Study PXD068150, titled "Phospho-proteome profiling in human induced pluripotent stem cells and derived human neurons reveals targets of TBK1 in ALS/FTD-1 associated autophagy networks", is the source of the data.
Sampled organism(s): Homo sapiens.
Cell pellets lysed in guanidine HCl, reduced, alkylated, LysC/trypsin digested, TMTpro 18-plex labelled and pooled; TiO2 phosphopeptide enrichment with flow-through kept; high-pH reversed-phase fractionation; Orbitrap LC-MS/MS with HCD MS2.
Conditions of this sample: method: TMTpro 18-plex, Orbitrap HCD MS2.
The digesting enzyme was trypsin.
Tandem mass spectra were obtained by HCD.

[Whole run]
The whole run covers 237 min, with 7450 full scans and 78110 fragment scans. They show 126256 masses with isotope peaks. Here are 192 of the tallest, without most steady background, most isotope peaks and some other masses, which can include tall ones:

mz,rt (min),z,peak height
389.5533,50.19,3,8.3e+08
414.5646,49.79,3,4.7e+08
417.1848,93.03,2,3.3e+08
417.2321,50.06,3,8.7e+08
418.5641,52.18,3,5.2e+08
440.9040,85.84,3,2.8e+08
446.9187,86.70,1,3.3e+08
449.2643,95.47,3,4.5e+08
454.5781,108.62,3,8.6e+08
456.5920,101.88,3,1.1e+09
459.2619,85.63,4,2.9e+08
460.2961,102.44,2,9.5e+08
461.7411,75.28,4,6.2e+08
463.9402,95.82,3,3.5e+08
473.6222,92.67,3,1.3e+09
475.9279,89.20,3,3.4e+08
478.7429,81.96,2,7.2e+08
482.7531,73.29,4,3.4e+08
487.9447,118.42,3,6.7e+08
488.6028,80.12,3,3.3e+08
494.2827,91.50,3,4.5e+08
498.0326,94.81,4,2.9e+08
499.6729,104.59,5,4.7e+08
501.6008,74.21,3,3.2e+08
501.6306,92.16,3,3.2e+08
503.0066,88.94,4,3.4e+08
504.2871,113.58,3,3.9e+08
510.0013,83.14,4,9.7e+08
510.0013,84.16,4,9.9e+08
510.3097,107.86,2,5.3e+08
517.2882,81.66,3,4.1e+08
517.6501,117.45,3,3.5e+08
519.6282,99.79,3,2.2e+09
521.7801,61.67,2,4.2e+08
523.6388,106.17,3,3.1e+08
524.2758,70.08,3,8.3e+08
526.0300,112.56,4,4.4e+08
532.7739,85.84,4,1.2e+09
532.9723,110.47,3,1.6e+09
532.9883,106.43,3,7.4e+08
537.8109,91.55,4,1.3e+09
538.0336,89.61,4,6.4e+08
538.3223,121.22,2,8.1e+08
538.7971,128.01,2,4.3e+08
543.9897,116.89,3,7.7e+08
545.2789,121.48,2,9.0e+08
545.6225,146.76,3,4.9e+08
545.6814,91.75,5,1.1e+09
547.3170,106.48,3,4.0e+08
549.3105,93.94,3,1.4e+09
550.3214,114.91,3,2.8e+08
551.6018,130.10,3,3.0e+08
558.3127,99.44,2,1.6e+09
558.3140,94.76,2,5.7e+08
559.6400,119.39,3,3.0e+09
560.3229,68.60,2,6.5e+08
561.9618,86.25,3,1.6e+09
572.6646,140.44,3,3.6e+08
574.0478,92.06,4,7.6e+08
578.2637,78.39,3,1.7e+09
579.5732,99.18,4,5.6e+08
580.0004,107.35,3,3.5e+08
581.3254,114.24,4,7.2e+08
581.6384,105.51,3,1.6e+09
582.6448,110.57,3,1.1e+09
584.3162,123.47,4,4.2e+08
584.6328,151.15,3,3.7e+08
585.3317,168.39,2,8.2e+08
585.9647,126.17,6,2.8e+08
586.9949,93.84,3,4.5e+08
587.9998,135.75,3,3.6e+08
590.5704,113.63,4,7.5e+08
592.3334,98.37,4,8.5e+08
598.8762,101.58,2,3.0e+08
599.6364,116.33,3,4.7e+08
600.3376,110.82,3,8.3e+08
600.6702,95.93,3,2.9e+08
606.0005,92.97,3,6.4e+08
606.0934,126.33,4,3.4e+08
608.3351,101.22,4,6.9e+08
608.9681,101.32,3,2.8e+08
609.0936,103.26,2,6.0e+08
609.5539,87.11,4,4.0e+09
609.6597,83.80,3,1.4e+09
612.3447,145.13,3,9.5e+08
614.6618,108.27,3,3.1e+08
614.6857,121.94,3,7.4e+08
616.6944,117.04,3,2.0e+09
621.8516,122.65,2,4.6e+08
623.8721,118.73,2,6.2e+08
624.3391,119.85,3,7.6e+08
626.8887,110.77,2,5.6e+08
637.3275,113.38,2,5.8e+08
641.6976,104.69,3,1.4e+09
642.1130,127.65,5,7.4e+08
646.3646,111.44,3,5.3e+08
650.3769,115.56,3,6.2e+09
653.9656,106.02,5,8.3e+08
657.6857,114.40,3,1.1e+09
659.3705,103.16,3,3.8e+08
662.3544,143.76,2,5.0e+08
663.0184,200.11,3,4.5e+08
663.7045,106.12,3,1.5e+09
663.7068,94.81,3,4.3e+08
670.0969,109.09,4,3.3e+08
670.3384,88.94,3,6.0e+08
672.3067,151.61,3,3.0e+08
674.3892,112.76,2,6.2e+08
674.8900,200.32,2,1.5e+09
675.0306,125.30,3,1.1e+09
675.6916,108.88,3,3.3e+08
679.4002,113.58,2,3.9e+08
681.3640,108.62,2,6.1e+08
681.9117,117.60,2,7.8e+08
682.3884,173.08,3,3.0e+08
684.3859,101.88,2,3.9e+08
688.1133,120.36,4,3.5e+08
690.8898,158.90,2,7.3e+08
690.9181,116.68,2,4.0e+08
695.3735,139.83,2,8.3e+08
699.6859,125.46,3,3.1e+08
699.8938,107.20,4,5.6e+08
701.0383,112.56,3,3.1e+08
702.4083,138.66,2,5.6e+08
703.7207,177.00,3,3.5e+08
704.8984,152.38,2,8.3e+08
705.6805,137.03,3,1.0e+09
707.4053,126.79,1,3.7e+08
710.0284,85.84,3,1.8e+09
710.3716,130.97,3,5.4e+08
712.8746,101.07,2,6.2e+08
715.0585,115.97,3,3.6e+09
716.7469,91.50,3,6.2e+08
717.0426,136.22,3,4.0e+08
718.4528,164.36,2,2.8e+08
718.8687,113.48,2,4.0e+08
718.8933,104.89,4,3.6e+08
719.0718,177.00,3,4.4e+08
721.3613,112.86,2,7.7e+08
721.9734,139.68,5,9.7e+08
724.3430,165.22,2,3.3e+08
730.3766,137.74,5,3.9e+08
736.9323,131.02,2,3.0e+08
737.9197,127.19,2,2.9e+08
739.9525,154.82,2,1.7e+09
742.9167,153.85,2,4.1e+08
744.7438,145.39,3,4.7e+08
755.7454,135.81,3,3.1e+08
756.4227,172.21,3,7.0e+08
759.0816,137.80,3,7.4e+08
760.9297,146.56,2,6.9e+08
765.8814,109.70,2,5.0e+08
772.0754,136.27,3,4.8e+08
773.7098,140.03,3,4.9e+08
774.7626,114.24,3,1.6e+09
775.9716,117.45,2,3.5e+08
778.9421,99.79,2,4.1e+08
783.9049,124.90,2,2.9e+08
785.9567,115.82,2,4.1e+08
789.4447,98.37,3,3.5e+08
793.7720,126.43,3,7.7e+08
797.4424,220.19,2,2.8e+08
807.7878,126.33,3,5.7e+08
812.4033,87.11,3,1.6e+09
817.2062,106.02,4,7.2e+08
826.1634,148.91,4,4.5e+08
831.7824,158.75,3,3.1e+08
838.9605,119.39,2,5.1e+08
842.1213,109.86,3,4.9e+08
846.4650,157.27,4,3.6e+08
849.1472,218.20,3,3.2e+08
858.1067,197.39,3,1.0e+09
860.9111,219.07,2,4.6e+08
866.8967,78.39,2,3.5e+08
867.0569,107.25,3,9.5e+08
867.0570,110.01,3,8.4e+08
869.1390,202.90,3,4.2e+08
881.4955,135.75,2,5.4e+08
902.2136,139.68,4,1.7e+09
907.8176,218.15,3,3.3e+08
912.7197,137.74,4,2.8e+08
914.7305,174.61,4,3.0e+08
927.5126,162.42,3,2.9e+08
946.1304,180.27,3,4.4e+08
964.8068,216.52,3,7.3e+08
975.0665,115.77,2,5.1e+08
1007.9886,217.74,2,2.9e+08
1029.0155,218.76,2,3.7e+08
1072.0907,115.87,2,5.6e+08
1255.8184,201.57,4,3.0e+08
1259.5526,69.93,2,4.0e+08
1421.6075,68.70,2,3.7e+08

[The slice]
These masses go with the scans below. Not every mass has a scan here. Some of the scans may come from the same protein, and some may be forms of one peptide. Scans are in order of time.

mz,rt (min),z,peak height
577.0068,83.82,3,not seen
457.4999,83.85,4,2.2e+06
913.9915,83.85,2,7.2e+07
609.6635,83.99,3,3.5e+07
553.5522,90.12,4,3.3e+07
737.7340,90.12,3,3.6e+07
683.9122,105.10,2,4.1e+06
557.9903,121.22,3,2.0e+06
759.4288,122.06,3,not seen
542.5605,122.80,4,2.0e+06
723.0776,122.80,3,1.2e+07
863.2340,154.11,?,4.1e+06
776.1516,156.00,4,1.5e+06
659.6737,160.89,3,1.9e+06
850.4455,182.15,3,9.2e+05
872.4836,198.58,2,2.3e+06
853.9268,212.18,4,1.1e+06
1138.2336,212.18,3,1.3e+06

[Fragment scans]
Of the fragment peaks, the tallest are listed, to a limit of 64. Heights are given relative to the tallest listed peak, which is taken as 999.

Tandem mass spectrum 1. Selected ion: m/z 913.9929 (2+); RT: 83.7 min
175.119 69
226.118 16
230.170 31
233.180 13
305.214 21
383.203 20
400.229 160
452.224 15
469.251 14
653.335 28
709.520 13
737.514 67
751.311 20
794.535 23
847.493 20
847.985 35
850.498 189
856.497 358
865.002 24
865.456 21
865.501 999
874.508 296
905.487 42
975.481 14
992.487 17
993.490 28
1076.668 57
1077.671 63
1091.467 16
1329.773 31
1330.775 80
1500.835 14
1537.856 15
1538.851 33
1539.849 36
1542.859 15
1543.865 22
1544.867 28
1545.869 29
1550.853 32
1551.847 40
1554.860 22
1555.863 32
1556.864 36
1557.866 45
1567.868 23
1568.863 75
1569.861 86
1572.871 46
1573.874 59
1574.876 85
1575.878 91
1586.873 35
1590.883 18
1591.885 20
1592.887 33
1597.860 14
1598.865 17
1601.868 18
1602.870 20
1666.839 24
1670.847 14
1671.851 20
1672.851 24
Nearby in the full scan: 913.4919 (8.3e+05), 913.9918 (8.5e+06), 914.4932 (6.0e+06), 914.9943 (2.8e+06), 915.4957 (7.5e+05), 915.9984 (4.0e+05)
Best candidate: [TMTpro]-K[TMTpro]GPGQPSS[Phospho]PQR
Chance of being right: 95%
From: CD2 antigen cytoplasmic tail-binding protein 2 (CD2BP2, O95400)
Assigned peaks:
| m/z | ion |
|---|---|
| 175.119 | y1 |
| 400.229 | y3 |
| 751.311 | y6 |
| 737.514 | b1 |
| 794.535 | b2 |
| 1076.668 | b5 |
| 383.203 | y3-NH3 |
| 469.251 | y4-H3PO4 |
| 653.335 | y6-H3PO4 |
| 992.487 | y10-H3PO4 |
| 1329.773 | b8-H3PO4 |
| 709.520 | a1 |
| 865.002 | precursor-H3PO4^2 |
| 305.214 | cleaved tag |
| 1077.671 | b5 13C |

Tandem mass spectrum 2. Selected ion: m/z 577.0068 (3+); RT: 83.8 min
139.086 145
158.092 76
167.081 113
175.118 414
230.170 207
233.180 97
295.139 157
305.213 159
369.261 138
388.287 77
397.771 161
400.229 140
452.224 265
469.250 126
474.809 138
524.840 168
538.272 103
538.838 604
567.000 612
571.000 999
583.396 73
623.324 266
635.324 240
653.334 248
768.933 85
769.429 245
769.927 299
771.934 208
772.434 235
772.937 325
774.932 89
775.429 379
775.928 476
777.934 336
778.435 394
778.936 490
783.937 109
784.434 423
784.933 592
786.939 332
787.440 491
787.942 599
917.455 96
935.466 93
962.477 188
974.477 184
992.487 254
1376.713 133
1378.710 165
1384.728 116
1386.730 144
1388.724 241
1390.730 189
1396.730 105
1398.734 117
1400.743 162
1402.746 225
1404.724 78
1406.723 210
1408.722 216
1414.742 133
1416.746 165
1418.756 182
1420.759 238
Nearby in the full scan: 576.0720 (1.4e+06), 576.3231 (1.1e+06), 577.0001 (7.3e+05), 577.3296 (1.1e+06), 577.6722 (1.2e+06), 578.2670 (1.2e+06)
Against scan 1, the neutral mass is about 97.97 Da lighter. Recurring here: that scan's y1 and y3. Shifted by that mass: that scan's y6 to 653.334.
Best candidate: [TMTpro]-K[TMTpro]GPGQPSS[Dehydrated]PQR
Chance of being right: 85%
From: CD2 antigen cytoplasmic tail-binding protein 2 (CD2BP2, O95400)
Assigned peaks:
| m/z | ion |
|---|---|
| 175.118 | y1 |
| 400.229 | y3 |
| 469.250 | y4 |
| 653.334 | y6 |
| 935.466 | y9 |
| 992.487 | y10 |
| 369.261 | b1^2 |
| 397.771 | b2^2 |
| 474.809 | b4^2 |
| 538.838 | b5^2 |
| 158.092 | y1-NH3 |
| 452.224 | y4-NH3 |
| 538.272 | y5-H2O |
| 635.324 | y6-H2O |
| 917.455 | y9-H2O |
| 974.477 | y10-H2O |
| 768.933 | b10-H2O^2 |
| 769.429 | b10-NH3^2 |
| 571.000 | precursor-H2O^3 |
| 295.139 | int S[Dehydrated]PQ |
| 305.213 | cleaved tag |
| 769.927 | b10-NH3^2 13C |

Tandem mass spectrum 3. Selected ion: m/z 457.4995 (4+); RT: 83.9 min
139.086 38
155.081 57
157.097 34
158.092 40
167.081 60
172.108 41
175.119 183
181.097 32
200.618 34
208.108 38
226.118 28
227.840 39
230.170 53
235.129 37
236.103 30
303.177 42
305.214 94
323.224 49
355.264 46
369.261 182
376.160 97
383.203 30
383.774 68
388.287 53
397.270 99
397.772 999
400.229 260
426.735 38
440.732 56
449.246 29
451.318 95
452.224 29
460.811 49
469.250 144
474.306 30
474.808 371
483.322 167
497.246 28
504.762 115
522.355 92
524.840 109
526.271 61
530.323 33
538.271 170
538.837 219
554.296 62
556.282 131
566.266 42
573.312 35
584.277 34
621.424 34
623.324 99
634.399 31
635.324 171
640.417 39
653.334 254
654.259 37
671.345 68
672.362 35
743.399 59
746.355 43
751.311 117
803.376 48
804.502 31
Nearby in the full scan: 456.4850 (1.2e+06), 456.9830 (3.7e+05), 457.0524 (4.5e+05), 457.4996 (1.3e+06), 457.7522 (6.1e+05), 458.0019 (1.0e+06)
Same neutral mass as scan 1, in a different charge state and at about the same time. The peaks in common include scan 1's y1, y3 and y6.
Best candidate: [TMTpro]-K[TMTpro]GPGQPSS[Phospho]PQR
Chance of being right: 98%
From: CD2 antigen cytoplasmic tail-binding protein 2 (CD2BP2, O95400)
Assigned peaks:
| m/z | ion |
|---|---|
| 175.119 | y1 |
| 303.177 | y2 |
| 400.229 | y3 |
| 200.618 | y3^2 |
| 654.259 | y5 |
| 751.311 | y6 |
| 376.160 | y6^2 |
| 369.261 | b1^2 |
| 397.772 | b2^2 |
| 474.808 | b4^2 |
| 538.837 | b5^2 |
| 158.092 | y1-NH3 |
| 383.203 | y3-NH3 |
| 469.250 | y4-H3PO4 |
| 235.129 | y4-H3PO4^2 |
| 556.282 | y5-H3PO4 |
| 653.334 | y6-H3PO4 |
| 530.323 | b5-NH3^2 |
| 155.081 | int GP |
| 226.118 | int QP |
| 305.214 | cleaved tag |

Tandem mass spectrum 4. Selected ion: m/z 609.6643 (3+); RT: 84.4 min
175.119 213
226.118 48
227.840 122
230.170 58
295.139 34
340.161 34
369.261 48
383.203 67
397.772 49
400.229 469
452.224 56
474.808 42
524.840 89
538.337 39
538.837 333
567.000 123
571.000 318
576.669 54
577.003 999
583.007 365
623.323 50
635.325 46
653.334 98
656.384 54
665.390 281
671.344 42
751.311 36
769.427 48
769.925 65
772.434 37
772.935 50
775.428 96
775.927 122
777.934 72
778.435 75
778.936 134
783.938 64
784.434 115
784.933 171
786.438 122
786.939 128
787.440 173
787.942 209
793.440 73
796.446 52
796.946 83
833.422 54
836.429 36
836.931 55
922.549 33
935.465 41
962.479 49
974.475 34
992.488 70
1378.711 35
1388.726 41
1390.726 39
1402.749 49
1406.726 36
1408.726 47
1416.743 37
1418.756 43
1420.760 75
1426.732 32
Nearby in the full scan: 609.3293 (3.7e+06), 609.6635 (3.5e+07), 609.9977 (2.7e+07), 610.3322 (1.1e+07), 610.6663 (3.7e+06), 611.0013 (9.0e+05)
The same neutral mass as scan 1, in a different charge state. Recurring here: that scan's y1, y3 and y6.
Best candidate: [TMTpro]-K[TMTpro]GPGQPSS[Phospho]PQR
Chance of being right: 90%
Not ruled out: [TMTpro]-K[TMTpro]GPGQPS[Phospho]SPQR 5%
The site of the modification is ambiguous.
From: CD2 antigen cytoplasmic tail-binding protein 2 (CD2BP2, O95400)
Assigned peaks for the leading candidate:
| m/z | ion |
|---|---|
| 175.119 | y1 |
| 400.229 | y3 |
| 751.311 | y6 |
| 369.261 | b1^2 |
| 397.772 | b2^2 |
| 474.808 | b4^2 |
| 538.837 | b5^2 |
| 383.203 | y3-NH3 |
| 653.334 | y6-H3PO4 |
| 935.465 | y9-H3PO4 |
| 992.488 | y10-H3PO4 |
| 665.390 | b8-H3PO4^2 |
| 577.003 | precursor-H3PO4^3 |
| 226.118 | int QP |
| 340.161 | int GPGQ |

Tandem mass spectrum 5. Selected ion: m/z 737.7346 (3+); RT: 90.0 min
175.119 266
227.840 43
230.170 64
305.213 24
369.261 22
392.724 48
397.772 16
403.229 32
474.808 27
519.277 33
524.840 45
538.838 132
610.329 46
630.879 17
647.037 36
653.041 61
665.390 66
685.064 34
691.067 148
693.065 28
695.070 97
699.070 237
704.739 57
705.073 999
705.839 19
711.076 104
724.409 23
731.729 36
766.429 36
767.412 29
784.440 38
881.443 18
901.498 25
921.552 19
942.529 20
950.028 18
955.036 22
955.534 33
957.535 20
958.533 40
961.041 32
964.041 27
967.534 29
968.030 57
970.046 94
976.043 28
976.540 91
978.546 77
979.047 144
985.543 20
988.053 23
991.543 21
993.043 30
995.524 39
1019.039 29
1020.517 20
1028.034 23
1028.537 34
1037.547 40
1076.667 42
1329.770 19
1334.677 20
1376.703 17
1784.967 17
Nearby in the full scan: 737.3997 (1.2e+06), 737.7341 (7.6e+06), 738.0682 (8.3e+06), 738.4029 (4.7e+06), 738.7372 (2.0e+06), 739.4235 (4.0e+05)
Relative to scan 1, this peptide measures about 384.21 Da heavier. The peaks in common include scan 1's b5 and y1. Shifted by that mass: scan 1's y3 to 784.440 (y6 here).
Best candidate: [TMTpro]-K[TMTpro]GPGQPSS[Phospho]PQRLDR
Chance of being right: 98%
From: CD2 antigen cytoplasmic tail-binding protein 2 (CD2BP2, O95400)
Assigned peaks:
| m/z | ion |
|---|---|
| 175.119 | y1 |
| 403.229 | y3 |
| 784.440 | y6 |
| 392.724 | y6^2 |
| 369.261 | b1^2 |
| 397.772 | b2^2 |
| 474.808 | b4^2 |
| 1076.667 | b5 |
| 538.838 | b5^2 |
| 630.879 | b7^2 |
| 1019.039 | b13^2 |
| 766.429 | y6-H2O |
| 767.412 | y6-NH3 |
| 1037.547 | y9-H3PO4 |
| 519.277 | y9-H3PO4^2 |
| 1376.703 | y13-H3PO4 |
| 1329.770 | b8-H3PO4 |
| 665.390 | b8-H3PO4^2 |
| 970.046 | b13-H3PO4^2 |
| 705.073 | precursor-H3PO4^3 |
| 731.729 | precursor-H2O^3 |
| 610.329 | int PQRLD |
| 305.213 | cleaved tag |

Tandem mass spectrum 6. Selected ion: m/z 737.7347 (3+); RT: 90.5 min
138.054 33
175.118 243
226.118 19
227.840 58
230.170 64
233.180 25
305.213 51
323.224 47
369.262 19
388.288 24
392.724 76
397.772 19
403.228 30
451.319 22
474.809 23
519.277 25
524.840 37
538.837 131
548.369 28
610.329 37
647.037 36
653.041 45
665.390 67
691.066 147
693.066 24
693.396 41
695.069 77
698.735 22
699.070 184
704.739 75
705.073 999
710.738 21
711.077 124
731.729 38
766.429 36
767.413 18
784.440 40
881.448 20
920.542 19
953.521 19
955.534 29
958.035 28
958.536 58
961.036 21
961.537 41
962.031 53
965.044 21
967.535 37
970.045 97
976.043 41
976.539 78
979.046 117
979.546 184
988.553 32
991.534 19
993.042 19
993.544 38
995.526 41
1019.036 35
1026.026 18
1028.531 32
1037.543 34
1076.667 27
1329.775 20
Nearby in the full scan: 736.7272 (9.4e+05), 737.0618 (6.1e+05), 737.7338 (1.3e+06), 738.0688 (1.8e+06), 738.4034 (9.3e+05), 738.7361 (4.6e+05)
The same precursor as scan 5. The peaks in common include that scan's b4^2, b5, b5^2, b13^2, y1, y3, y6 and y6^2.
Best candidate: [TMTpro]-K[TMTpro]GPGQPSS[Phospho]PQRLDR
Chance of being right: 90%
Not ruled out: [TMTpro]-K[TMTpro]GPGQPS[Phospho]SPQRLDR 10%
The site of the modification is ambiguous.
From: CD2 antigen cytoplasmic tail-binding protein 2 (CD2BP2, O95400)
Assigned peaks for the leading candidate:
| m/z | ion |
|---|---|
| 175.118 | y1 |
| 403.228 | y3 |
| 784.440 | y6 |
| 392.724 | y6^2 |
| 369.262 | b1^2 |
| 397.772 | b2^2 |
| 474.809 | b4^2 |
| 1076.667 | b5 |
| 538.837 | b5^2 |
| 1019.036 | b13^2 |
| 766.429 | y6-H2O |
| 767.413 | y6-NH3 |
| 1037.543 | y9-H3PO4 |
| 519.277 | y9-H3PO4^2 |
| 1329.775 | b8-H3PO4 |
| 665.390 | b8-H3PO4^2 |
| 970.045 | b13-H3PO4^2 |
| 705.073 | precursor-H3PO4^3 |
| 731.729 | precursor-H2O^3 |
| 226.118 | int QP |
| 610.329 | int PQRLD |
| 305.213 | cleaved tag |

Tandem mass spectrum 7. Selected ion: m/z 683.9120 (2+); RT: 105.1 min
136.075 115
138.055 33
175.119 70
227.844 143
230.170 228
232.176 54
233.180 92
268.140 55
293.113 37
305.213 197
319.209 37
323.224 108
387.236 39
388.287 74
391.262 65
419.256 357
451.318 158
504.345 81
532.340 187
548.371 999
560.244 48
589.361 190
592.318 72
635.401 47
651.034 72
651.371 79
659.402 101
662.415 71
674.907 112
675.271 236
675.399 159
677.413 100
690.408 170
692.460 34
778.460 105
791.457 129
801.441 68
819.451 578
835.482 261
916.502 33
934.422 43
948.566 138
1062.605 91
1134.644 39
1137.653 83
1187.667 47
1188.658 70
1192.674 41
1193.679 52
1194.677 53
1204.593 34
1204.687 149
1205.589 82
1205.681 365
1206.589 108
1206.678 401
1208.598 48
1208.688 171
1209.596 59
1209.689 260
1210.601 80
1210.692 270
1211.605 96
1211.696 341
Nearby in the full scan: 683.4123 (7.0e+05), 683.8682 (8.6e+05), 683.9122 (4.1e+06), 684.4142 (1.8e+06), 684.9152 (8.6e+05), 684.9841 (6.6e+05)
Best candidate: [TMTpro]-NLGTEPK[TMTpro]
Chance of being right: 99%
From: DNA repair protein XRCC4 (XRCC4, Q13426)
Assigned peaks:
| m/z | ion |
|---|---|
| 451.318 | y1 |
| 548.371 | y2 |
| 677.413 | y3 |
| 778.460 | y4 |
| 835.482 | y5 |
| 948.566 | y6 |
| 419.256 | b1 |
| 532.340 | b2 |
| 589.361 | b3 |
| 690.408 | b4 |
| 819.451 | b5 |
| 916.502 | b6 |
| 659.402 | y3-H2O |
| 801.441 | b5-H2O |
| 391.262 | a1 |
| 504.345 | a2 |
| 662.415 | a4 |
| 791.457 | a5 |
| 674.907 | precursor-H2O^2 |
| 675.399 | precursor-NH3^2 |
| 305.213 | cleaved tag |

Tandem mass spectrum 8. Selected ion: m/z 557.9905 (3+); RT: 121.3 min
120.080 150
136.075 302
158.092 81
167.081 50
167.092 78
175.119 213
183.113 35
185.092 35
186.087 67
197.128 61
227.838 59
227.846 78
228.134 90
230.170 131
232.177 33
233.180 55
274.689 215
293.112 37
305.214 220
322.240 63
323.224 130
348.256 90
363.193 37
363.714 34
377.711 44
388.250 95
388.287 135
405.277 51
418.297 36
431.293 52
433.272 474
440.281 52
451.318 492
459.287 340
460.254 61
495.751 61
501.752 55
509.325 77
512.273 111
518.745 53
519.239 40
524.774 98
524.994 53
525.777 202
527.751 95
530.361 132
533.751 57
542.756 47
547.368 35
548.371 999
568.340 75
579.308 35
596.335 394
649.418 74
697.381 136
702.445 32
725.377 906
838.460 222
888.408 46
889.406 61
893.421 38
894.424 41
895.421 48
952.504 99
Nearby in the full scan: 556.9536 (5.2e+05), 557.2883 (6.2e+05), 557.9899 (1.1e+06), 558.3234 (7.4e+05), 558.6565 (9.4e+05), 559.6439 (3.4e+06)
Best candidate: [TMTpro]-QYEINATPK[TMTpro]
Chance of being right: 99%
From: Formin-binding protein 4 (FNBP4, Q8N3X1)
Assigned peaks:
| m/z | ion |
|---|---|
| 451.318 | y1 |
| 548.371 | y2 |
| 274.689 | y2^2 |
| 649.418 | y3 |
| 433.272 | b1 |
| 596.335 | b2 |
| 725.377 | b3 |
| 838.460 | b4 |
| 952.504 | b5 |
| 530.361 | y2-H2O |
| 702.445 | y4-H2O |
| 579.308 | b2-NH3 |
| 405.277 | a1 |
| 568.340 | a2 |
| 697.381 | a3 |
| 158.092 | int NA-CO |
| 186.087 | int NA |
| 228.134 | int IN |
| 293.112 | int YE |
| 136.075 | imm. Y |
| 305.214 | cleaved tag |

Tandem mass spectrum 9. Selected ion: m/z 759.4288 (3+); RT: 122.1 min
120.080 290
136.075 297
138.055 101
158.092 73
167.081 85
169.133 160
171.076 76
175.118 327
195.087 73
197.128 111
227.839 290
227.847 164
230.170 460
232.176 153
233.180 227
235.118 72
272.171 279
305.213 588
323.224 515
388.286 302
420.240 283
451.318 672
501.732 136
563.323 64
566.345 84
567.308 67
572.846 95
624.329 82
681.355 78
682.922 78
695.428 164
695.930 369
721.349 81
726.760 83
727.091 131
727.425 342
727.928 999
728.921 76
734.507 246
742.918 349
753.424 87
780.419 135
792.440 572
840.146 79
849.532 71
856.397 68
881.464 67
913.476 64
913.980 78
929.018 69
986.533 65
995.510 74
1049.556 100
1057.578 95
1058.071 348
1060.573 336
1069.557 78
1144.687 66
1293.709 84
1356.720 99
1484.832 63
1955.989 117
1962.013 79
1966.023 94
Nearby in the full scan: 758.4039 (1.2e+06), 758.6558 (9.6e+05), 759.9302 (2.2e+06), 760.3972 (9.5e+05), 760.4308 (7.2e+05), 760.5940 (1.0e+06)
Best candidate: [TMTpro]-DFGGVTNGK[TMTpro]PEDK[TMTpro]
Chance of being right: 99%
From: Complex I assembly factor ACAD9, mitochondrial (ACAD9, Q9H845)
Assigned peaks:
| m/z | ion |
|---|---|
| 451.318 | y1 |
| 566.345 | y2 |
| 792.440 | y4 |
| 929.018 | y12^2 |
| 420.240 | b1 |
| 567.308 | b2 |
| 624.329 | b3 |
| 681.355 | b4 |
| 780.419 | b5 |
| 881.464 | b6 |
| 995.510 | b7 |
| 1484.832 | b9 |
| 742.918 | b9^2 |
| 913.476 | b12^2 |
| 753.424 | precursor-H2O^3 |
| 120.080 | imm. F |
| 305.213 | cleaved tag |
| 913.980 | b12^2 13C |

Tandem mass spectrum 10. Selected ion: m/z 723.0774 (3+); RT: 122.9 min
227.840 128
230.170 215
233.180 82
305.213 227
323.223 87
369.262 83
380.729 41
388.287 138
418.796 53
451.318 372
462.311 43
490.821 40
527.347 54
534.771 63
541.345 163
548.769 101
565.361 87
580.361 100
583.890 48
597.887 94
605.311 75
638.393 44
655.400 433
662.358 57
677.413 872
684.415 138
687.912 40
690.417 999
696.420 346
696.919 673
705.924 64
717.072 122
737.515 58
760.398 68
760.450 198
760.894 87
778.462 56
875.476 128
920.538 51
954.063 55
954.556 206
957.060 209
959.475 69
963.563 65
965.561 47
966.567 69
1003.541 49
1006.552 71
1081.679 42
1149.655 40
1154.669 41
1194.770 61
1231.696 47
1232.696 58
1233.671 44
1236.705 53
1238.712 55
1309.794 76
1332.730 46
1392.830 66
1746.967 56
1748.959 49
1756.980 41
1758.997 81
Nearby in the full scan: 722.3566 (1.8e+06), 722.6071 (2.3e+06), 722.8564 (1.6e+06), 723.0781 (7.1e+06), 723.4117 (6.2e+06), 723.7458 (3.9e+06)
Best candidate: [TMTpro]-K[TMTpro]VSGTLDT[Phospho]PEK[TMTpro]
Chance of being right: 99%
From: MKI67 FHA domain-interacting nucleolar phosphoprotein (NIFK, Q9BYG3)
Assigned peaks:
| m/z | ion |
|---|---|
| 451.318 | y1 |
| 580.361 | y2 |
| 677.413 | y3 |
| 737.515 | b1 |
| 369.262 | b1^2 |
| 418.796 | b2^2 |
| 462.311 | b3^2 |
| 490.821 | b4^2 |
| 1081.679 | b5 |
| 541.345 | b5^2 |
| 1194.770 | b6 |
| 597.887 | b6^2 |
| 1309.794 | b7 |
| 655.400 | b7^2 |
| 760.450 | y4-H3PO4 |
| 380.729 | y4-H3PO4^2 |
| 875.476 | y5-H3PO4 |
| 534.771 | y6-H2O^2 |
| 1233.671 | y9-H3PO4 |
| 1332.730 | y10-H3PO4 |
| 1392.830 | b8-H3PO4 |
| 696.919 | b8-H3PO4^2 |
| 690.417 | precursor-H3PO4^3 |
| 717.072 | precursor-H2O^3 |
| 305.213 | cleaved tag |

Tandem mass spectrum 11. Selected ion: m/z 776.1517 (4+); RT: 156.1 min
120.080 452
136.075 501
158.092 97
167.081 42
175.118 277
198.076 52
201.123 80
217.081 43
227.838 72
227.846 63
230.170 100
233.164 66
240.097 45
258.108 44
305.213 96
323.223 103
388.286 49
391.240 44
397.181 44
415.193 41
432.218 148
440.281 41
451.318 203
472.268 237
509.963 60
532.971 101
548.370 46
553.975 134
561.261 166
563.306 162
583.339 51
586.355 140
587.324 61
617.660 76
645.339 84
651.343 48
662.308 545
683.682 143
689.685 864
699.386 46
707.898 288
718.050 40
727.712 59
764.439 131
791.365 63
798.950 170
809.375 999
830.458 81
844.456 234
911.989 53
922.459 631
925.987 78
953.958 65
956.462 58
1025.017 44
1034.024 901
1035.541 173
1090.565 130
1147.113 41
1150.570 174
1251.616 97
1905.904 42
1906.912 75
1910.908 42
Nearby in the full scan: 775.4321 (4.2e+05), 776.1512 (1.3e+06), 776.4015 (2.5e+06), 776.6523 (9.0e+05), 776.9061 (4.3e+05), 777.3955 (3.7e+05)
Best candidate: [TMTpro]-K[TMTpro]RYDQDLC[Carbamidomethyl]YTDILFTEQER
Chance of being right: 99%
From: 116 kDa U5 small nuclear ribonucleoprotein component (EFTUD2, Q15029)
Assigned peaks:
| m/z | ion |
|---|---|
| 175.118 | y1 |
| 432.218 | y3 |
| 561.261 | y4 |
| 662.308 | y5 |
| 809.375 | y6 |
| 922.459 | y7 |
| 1035.541 | y8 |
| 1150.570 | y9 |
| 1251.616 | y10 |
| 586.355 | b4^2 |
| 391.240 | b4^3 |
| 707.898 | b6^2 |
| 472.268 | b6^3 |
| 764.439 | b7^2 |
| 509.963 | b7^3 |
| 844.456 | b8^2 |
| 563.306 | b8^3 |
| 925.987 | b9^2 |
| 617.660 | b9^3 |
| 651.343 | b10^3 |
| 1034.024 | b11^2 |
| 689.685 | b11^3 |
| 1090.565 | b12^2 |
| 1147.113 | b13^2 |
| 158.092 | y1-NH3 |
| 415.193 | y3-NH3 |
| 791.365 | y6-H2O |
| 699.386 | b6-NH3^2 |
| 1025.017 | b11-H2O^2 |
| 217.081 | int TD |
| 240.097 | int EQ-H2O |
| 258.108 | int EQ |
| 120.080 | imm. F |
| 136.075 | imm. Y |
| 305.213 | cleaved tag |

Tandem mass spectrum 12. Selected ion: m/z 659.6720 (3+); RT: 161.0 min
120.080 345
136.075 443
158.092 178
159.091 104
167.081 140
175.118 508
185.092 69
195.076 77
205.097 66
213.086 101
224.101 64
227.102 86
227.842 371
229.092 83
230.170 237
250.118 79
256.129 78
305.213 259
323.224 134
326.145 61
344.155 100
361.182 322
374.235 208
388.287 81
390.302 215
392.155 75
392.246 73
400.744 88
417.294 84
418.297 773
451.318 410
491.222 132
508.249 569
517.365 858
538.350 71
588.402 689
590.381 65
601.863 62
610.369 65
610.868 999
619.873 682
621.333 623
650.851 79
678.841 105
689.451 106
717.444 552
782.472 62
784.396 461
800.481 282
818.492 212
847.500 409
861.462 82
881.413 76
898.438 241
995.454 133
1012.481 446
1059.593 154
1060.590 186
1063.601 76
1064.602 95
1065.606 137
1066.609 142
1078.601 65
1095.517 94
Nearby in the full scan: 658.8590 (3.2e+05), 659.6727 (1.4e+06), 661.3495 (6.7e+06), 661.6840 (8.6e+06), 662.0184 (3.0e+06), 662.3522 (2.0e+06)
Best candidate: [TMTpro]-IVAETM[Oxidation]NNYLFGER
Chance of being right: 99%
From: MKI67 FHA domain-interacting nucleolar phosphoprotein (NIFK, Q9BYG3)
Assigned peaks:
| m/z | ion |
|---|---|
| 175.118 | y1 |
| 361.182 | y3 |
| 508.249 | y4 |
| 621.333 | y5 |
| 784.396 | y6 |
| 898.438 | y7 |
| 1012.481 | y8 |
| 418.297 | b1 |
| 517.365 | b2 |
| 588.402 | b3 |
| 717.444 | b4 |
| 818.492 | b5 |
| 158.092 | y1-NH3 |
| 344.155 | y3-NH3 |
| 491.222 | y4-NH3 |
| 881.413 | y7-NH3 |
| 995.454 | y8-NH3 |
| 1095.517 | y9-CH4SO |
| 800.481 | b5-H2O |
| 390.302 | a1 |
| 689.451 | a4 |
| 205.097 | int FG |
| 229.092 | int NN |
| 392.155 | int NNY |
| 120.080 | imm. F |
| 136.075 | imm. Y |
| 305.213 | cleaved tag |

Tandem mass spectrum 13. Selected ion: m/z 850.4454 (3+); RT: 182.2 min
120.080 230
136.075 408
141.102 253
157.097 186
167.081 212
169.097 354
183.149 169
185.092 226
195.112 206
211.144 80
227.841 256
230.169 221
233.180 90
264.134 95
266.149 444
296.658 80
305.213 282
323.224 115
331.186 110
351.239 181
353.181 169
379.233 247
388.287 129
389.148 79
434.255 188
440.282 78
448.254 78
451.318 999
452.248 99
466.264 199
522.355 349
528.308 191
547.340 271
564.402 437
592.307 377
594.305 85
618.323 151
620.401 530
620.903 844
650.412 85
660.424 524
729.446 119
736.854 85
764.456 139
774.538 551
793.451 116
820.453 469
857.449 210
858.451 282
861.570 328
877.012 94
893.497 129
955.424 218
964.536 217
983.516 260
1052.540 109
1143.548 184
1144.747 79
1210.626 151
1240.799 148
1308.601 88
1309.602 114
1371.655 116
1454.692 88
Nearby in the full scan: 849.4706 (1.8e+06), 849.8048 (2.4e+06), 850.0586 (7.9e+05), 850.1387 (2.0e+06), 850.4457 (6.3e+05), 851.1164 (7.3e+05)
Best candidate: [TMTpro]-ELIC[Carbamidomethyl]YC[Carbamidomethyl]LDTIAENQAK[TMTpro]
Chance of being right: 99%
From: DNA repair protein XRCC4 (XRCC4, Q13426)
Assigned peaks:
| m/z | ion |
|---|---|
| 451.318 | y1 |
| 522.355 | y2 |
| 650.412 | y3 |
| 764.456 | y4 |
| 893.497 | y5 |
| 964.536 | y6 |
| 434.255 | b1 |
| 547.340 | b2 |
| 660.424 | b3 |
| 820.453 | b4 |
| 983.516 | b5 |
| 1143.548 | b6 |
| 1371.655 | b8 |
| 1454.692 | b9-H2O |
| 389.148 | int C[Carbamidomethyl]LD |
| 136.075 | imm. Y |
| 305.213 | cleaved tag |

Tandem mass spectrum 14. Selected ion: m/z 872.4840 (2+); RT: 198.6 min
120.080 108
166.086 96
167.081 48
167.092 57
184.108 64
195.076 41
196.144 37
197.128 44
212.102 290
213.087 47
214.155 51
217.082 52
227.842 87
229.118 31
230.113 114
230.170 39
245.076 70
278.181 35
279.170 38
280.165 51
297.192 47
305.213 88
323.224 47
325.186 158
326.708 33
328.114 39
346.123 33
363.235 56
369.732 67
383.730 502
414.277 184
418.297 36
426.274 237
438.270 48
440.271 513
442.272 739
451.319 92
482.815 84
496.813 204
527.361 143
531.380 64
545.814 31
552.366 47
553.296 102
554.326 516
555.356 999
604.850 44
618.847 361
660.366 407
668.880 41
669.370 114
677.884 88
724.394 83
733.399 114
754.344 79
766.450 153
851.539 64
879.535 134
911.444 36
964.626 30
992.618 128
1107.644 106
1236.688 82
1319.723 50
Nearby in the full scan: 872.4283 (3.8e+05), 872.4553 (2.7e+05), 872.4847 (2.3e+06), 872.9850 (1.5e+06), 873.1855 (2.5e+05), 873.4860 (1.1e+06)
Best candidate: [TMTpro]-HLPNLLDETQIF
Chance of being right: 99%
From: MKI67 FHA domain-interacting nucleolar phosphoprotein (NIFK, Q9BYG3)
Assigned peaks:
| m/z | ion |
|---|---|
| 166.086 | y1 |
| 279.170 | y2 |
| 442.272 | b1 |
| 555.356 | b2 |
| 766.450 | b4 |
| 879.535 | b5 |
| 992.618 | b6 |
| 496.813 | b6^2 |
| 1107.644 | b7 |
| 554.326 | b7^2 |
| 1236.688 | b8 |
| 618.847 | b8^2 |
| 669.370 | b9^2 |
| 733.399 | b10^2 |
| 545.814 | b7-NH3^2 |
| 1319.723 | b9-H2O |
| 660.366 | b9-H2O^2 |
| 724.394 | b10-H2O^2 |
| 414.277 | a1 |
| 527.361 | a2 |
| 851.539 | a5 |
| 964.626 | a6 |
| 184.108 | int PN-CO |
| 212.102 | int PN |
| 217.082 | int DE-CO |
| 229.118 | int LD |
| 230.113 | int TQ |
| 245.076 | int DE |
| 325.186 | int LPN |
| 328.114 | int DET-H2O |
| 346.123 | int DET |
| 438.270 | int LPNL |
| 553.296 | int PNLLD |
| 120.080 | imm. F |
| 305.213 | cleaved tag |

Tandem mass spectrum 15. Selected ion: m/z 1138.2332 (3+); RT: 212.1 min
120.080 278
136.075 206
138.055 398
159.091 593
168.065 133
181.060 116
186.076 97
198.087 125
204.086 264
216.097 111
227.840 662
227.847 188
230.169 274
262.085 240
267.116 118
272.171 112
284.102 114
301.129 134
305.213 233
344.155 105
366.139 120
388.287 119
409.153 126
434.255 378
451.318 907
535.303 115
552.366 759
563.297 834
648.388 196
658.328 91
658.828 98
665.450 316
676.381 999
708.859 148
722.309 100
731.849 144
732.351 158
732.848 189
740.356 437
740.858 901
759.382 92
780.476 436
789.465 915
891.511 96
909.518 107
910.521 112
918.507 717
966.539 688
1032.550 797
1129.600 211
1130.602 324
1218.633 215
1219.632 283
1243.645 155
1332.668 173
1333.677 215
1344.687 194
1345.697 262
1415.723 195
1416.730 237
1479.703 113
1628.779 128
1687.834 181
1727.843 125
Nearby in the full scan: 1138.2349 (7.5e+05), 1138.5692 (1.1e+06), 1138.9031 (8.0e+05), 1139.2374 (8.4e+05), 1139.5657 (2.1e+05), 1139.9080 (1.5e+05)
Best candidate: [TMTpro]-EEILENWNM[Oxidation]FVGSQATNYGEDLTK[TMTpro]
Chance of being right: 99%
From: Reticulocalbin-1 (RCN1, Q15293)
Assigned peaks:
| m/z | ion |
|---|---|
| 451.318 | y1 |
| 552.366 | y2 |
| 665.450 | y3 |
| 780.476 | y4 |
| 909.518 | y5 |
| 966.539 | y6 |
| 1129.600 | y7 |
| 1243.645 | y8 |
| 1344.687 | y9 |
| 1415.723 | y10 |
| 1687.834 | y13 |
| 434.255 | b1 |
| 563.297 | b2 |
| 676.381 | b3 |
| 789.465 | b4 |
| 918.507 | b5 |
| 1032.550 | b6 |
| 1218.633 | b7 |
| 1332.668 | b8 |
| 1479.703 | b9 |
| 891.511 | y5-H2O |
| 535.303 | a2 |
| 648.388 | a3 |
| 198.087 | int SQ-H2O |
| 216.097 | int SQ |
| 262.085 | int NM[Oxidation] |
| 301.129 | int NW |
| 344.155 | int GSQA |
| 409.153 | int NM[Oxidation]F |
| 120.080 | imm. F |
| 136.075 | imm. Y |
| 159.091 | imm. W |
| 305.213 | cleaved tag |
| 910.521 | y5 13C |
| 1219.632 | b7 13C |
| 1333.677 | b8 13C |
| 1345.697 | y9 13C |
| 1416.730 | y10 13C |

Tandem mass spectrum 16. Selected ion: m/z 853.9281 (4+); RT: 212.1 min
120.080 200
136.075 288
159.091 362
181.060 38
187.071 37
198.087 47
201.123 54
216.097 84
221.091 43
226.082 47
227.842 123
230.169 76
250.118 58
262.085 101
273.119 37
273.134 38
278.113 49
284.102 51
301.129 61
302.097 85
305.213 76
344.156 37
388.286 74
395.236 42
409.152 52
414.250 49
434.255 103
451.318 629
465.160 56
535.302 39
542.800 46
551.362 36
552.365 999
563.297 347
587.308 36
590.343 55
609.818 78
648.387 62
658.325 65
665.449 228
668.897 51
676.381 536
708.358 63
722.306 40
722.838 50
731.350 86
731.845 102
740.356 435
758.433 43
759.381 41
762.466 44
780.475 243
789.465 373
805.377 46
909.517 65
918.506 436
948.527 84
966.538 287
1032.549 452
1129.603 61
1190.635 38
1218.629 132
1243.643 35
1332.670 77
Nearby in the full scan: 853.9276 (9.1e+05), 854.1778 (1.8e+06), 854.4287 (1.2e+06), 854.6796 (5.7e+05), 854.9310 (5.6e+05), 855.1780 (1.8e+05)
Same neutral mass as scan 15, at another charge and at about the same time. The peaks in common include scan 15's y1, y2, y3, y4, y5, y6, y7 and y8.
Best candidate: [TMTpro]-EEILENWNM[Oxidation]FVGSQATNYGEDLTK[TMTpro]
Chance of being right: 99%
From: Reticulocalbin-1 (RCN1, Q15293)
Assigned peaks:
| m/z | ion |
|---|---|
| 451.318 | y1 |
| 552.365 | y2 |
| 665.449 | y3 |
| 780.475 | y4 |
| 909.517 | y5 |
| 966.538 | y6 |
| 1129.603 | y7 |
| 1243.643 | y8 |
| 434.255 | b1 |
| 563.297 | b2 |
| 676.381 | b3 |
| 789.465 | b4 |
| 918.506 | b5 |
| 1032.549 | b6 |
| 1218.629 | b7 |
| 1332.670 | b8 |
| 762.466 | y4-H2O |
| 948.527 | y6-H2O |
| 535.302 | a2 |
| 648.387 | a3 |
| 1190.635 | a7 |
| 187.071 | int GE |
| 198.087 | int SQ-H2O |
| 216.097 | int SQ |
| 221.091 | int YG |
| 250.118 | int NY-CO |
| 262.085 | int NM[Oxidation] |
| 273.119 | int GSQ |
| 273.134 | int NW-CO |
| 278.113 | int NY |
| 301.129 | int NW |
| 302.097 | int GED |
| 344.156 | int GSQA |
| 409.152 | int NM[Oxidation]F |
| 465.160 | int YGED |
| 120.080 | imm. F |
| 136.075 | imm. Y |
| 159.091 | imm. W |
| 305.213 | cleaved tag |

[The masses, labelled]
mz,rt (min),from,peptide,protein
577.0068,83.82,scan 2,[TMTpro]-K[TMTpro]GPGQPSS[Dehydrated]PQR,CD2BP2
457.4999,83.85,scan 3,[TMTpro]-K[TMTpro]GPGQPSS[Phospho]PQR,CD2BP2
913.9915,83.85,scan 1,[TMTpro]-K[TMTpro]GPGQPSS[Phospho]PQR,CD2BP2
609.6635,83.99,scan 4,[TMTpro]-K[TMTpro]GPGQPSS[Phospho]PQR (site uncertain),CD2BP2
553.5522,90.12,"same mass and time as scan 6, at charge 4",[TMTpro]-K[TMTpro]GPGQPSS[Phospho]PQRLDR (site uncertain),CD2BP2
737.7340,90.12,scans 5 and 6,[TMTpro]-K[TMTpro]GPGQPSS[Phospho]PQRLDR,CD2BP2
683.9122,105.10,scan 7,[TMTpro]-NLGTEPK[TMTpro],XRCC4
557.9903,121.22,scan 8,[TMTpro]-QYEINATPK[TMTpro],FNBP4
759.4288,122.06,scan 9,[TMTpro]-DFGGVTNGK[TMTpro]PEDK[TMTpro],ACAD9
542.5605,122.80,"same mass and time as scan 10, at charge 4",[TMTpro]-K[TMTpro]VSGTLDT[Phospho]PEK[TMTpro],NIFK
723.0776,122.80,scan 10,[TMTpro]-K[TMTpro]VSGTLDT[Phospho]PEK[TMTpro],NIFK
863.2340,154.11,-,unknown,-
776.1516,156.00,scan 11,[TMTpro]-K[TMTpro]RYDQDLC[Carbamidomethyl]YTDILFTEQER,EFTUD2
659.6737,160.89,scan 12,[TMTpro]-IVAETM[Oxidation]NNYLFGER,NIFK
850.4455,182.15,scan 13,[TMTpro]-ELIC[Carbamidomethyl]YC[Carbamidomethyl]LDTIAENQAK[TMTpro],XRCC4
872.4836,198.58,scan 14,[TMTpro]-HLPNLLDETQIF,NIFK
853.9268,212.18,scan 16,[TMTpro]-EEILENWNM[Oxidation]FVGSQATNYGEDLTK[TMTpro],RCN1
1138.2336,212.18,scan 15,[TMTpro]-EEILENWNM[Oxidation]FVGSQATNYGEDLTK[TMTpro],RCN1

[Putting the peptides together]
- Scans 1, 2, 3, 4, 5 and 6: 2 peptides of CD2 antigen cytoplasmic tail-binding protein 2 (CD2BP2, O95400). These scans cover residues 188-201 of its 341 residues.
- Scans 7 and 13: 2 peptides of DNA repair protein XRCC4 (XRCC4, Q13426). These scans cover residues 125-140 and 279-285 of its 336 residues.
- Scans 10, 12 and 14: 3 peptides of MKI67 FHA domain-interacting nucleolar phosphoprotein (NIFK, Q9BYG3). These scans cover residues 51-62, 101-114 and 216-226 of its 293 residues.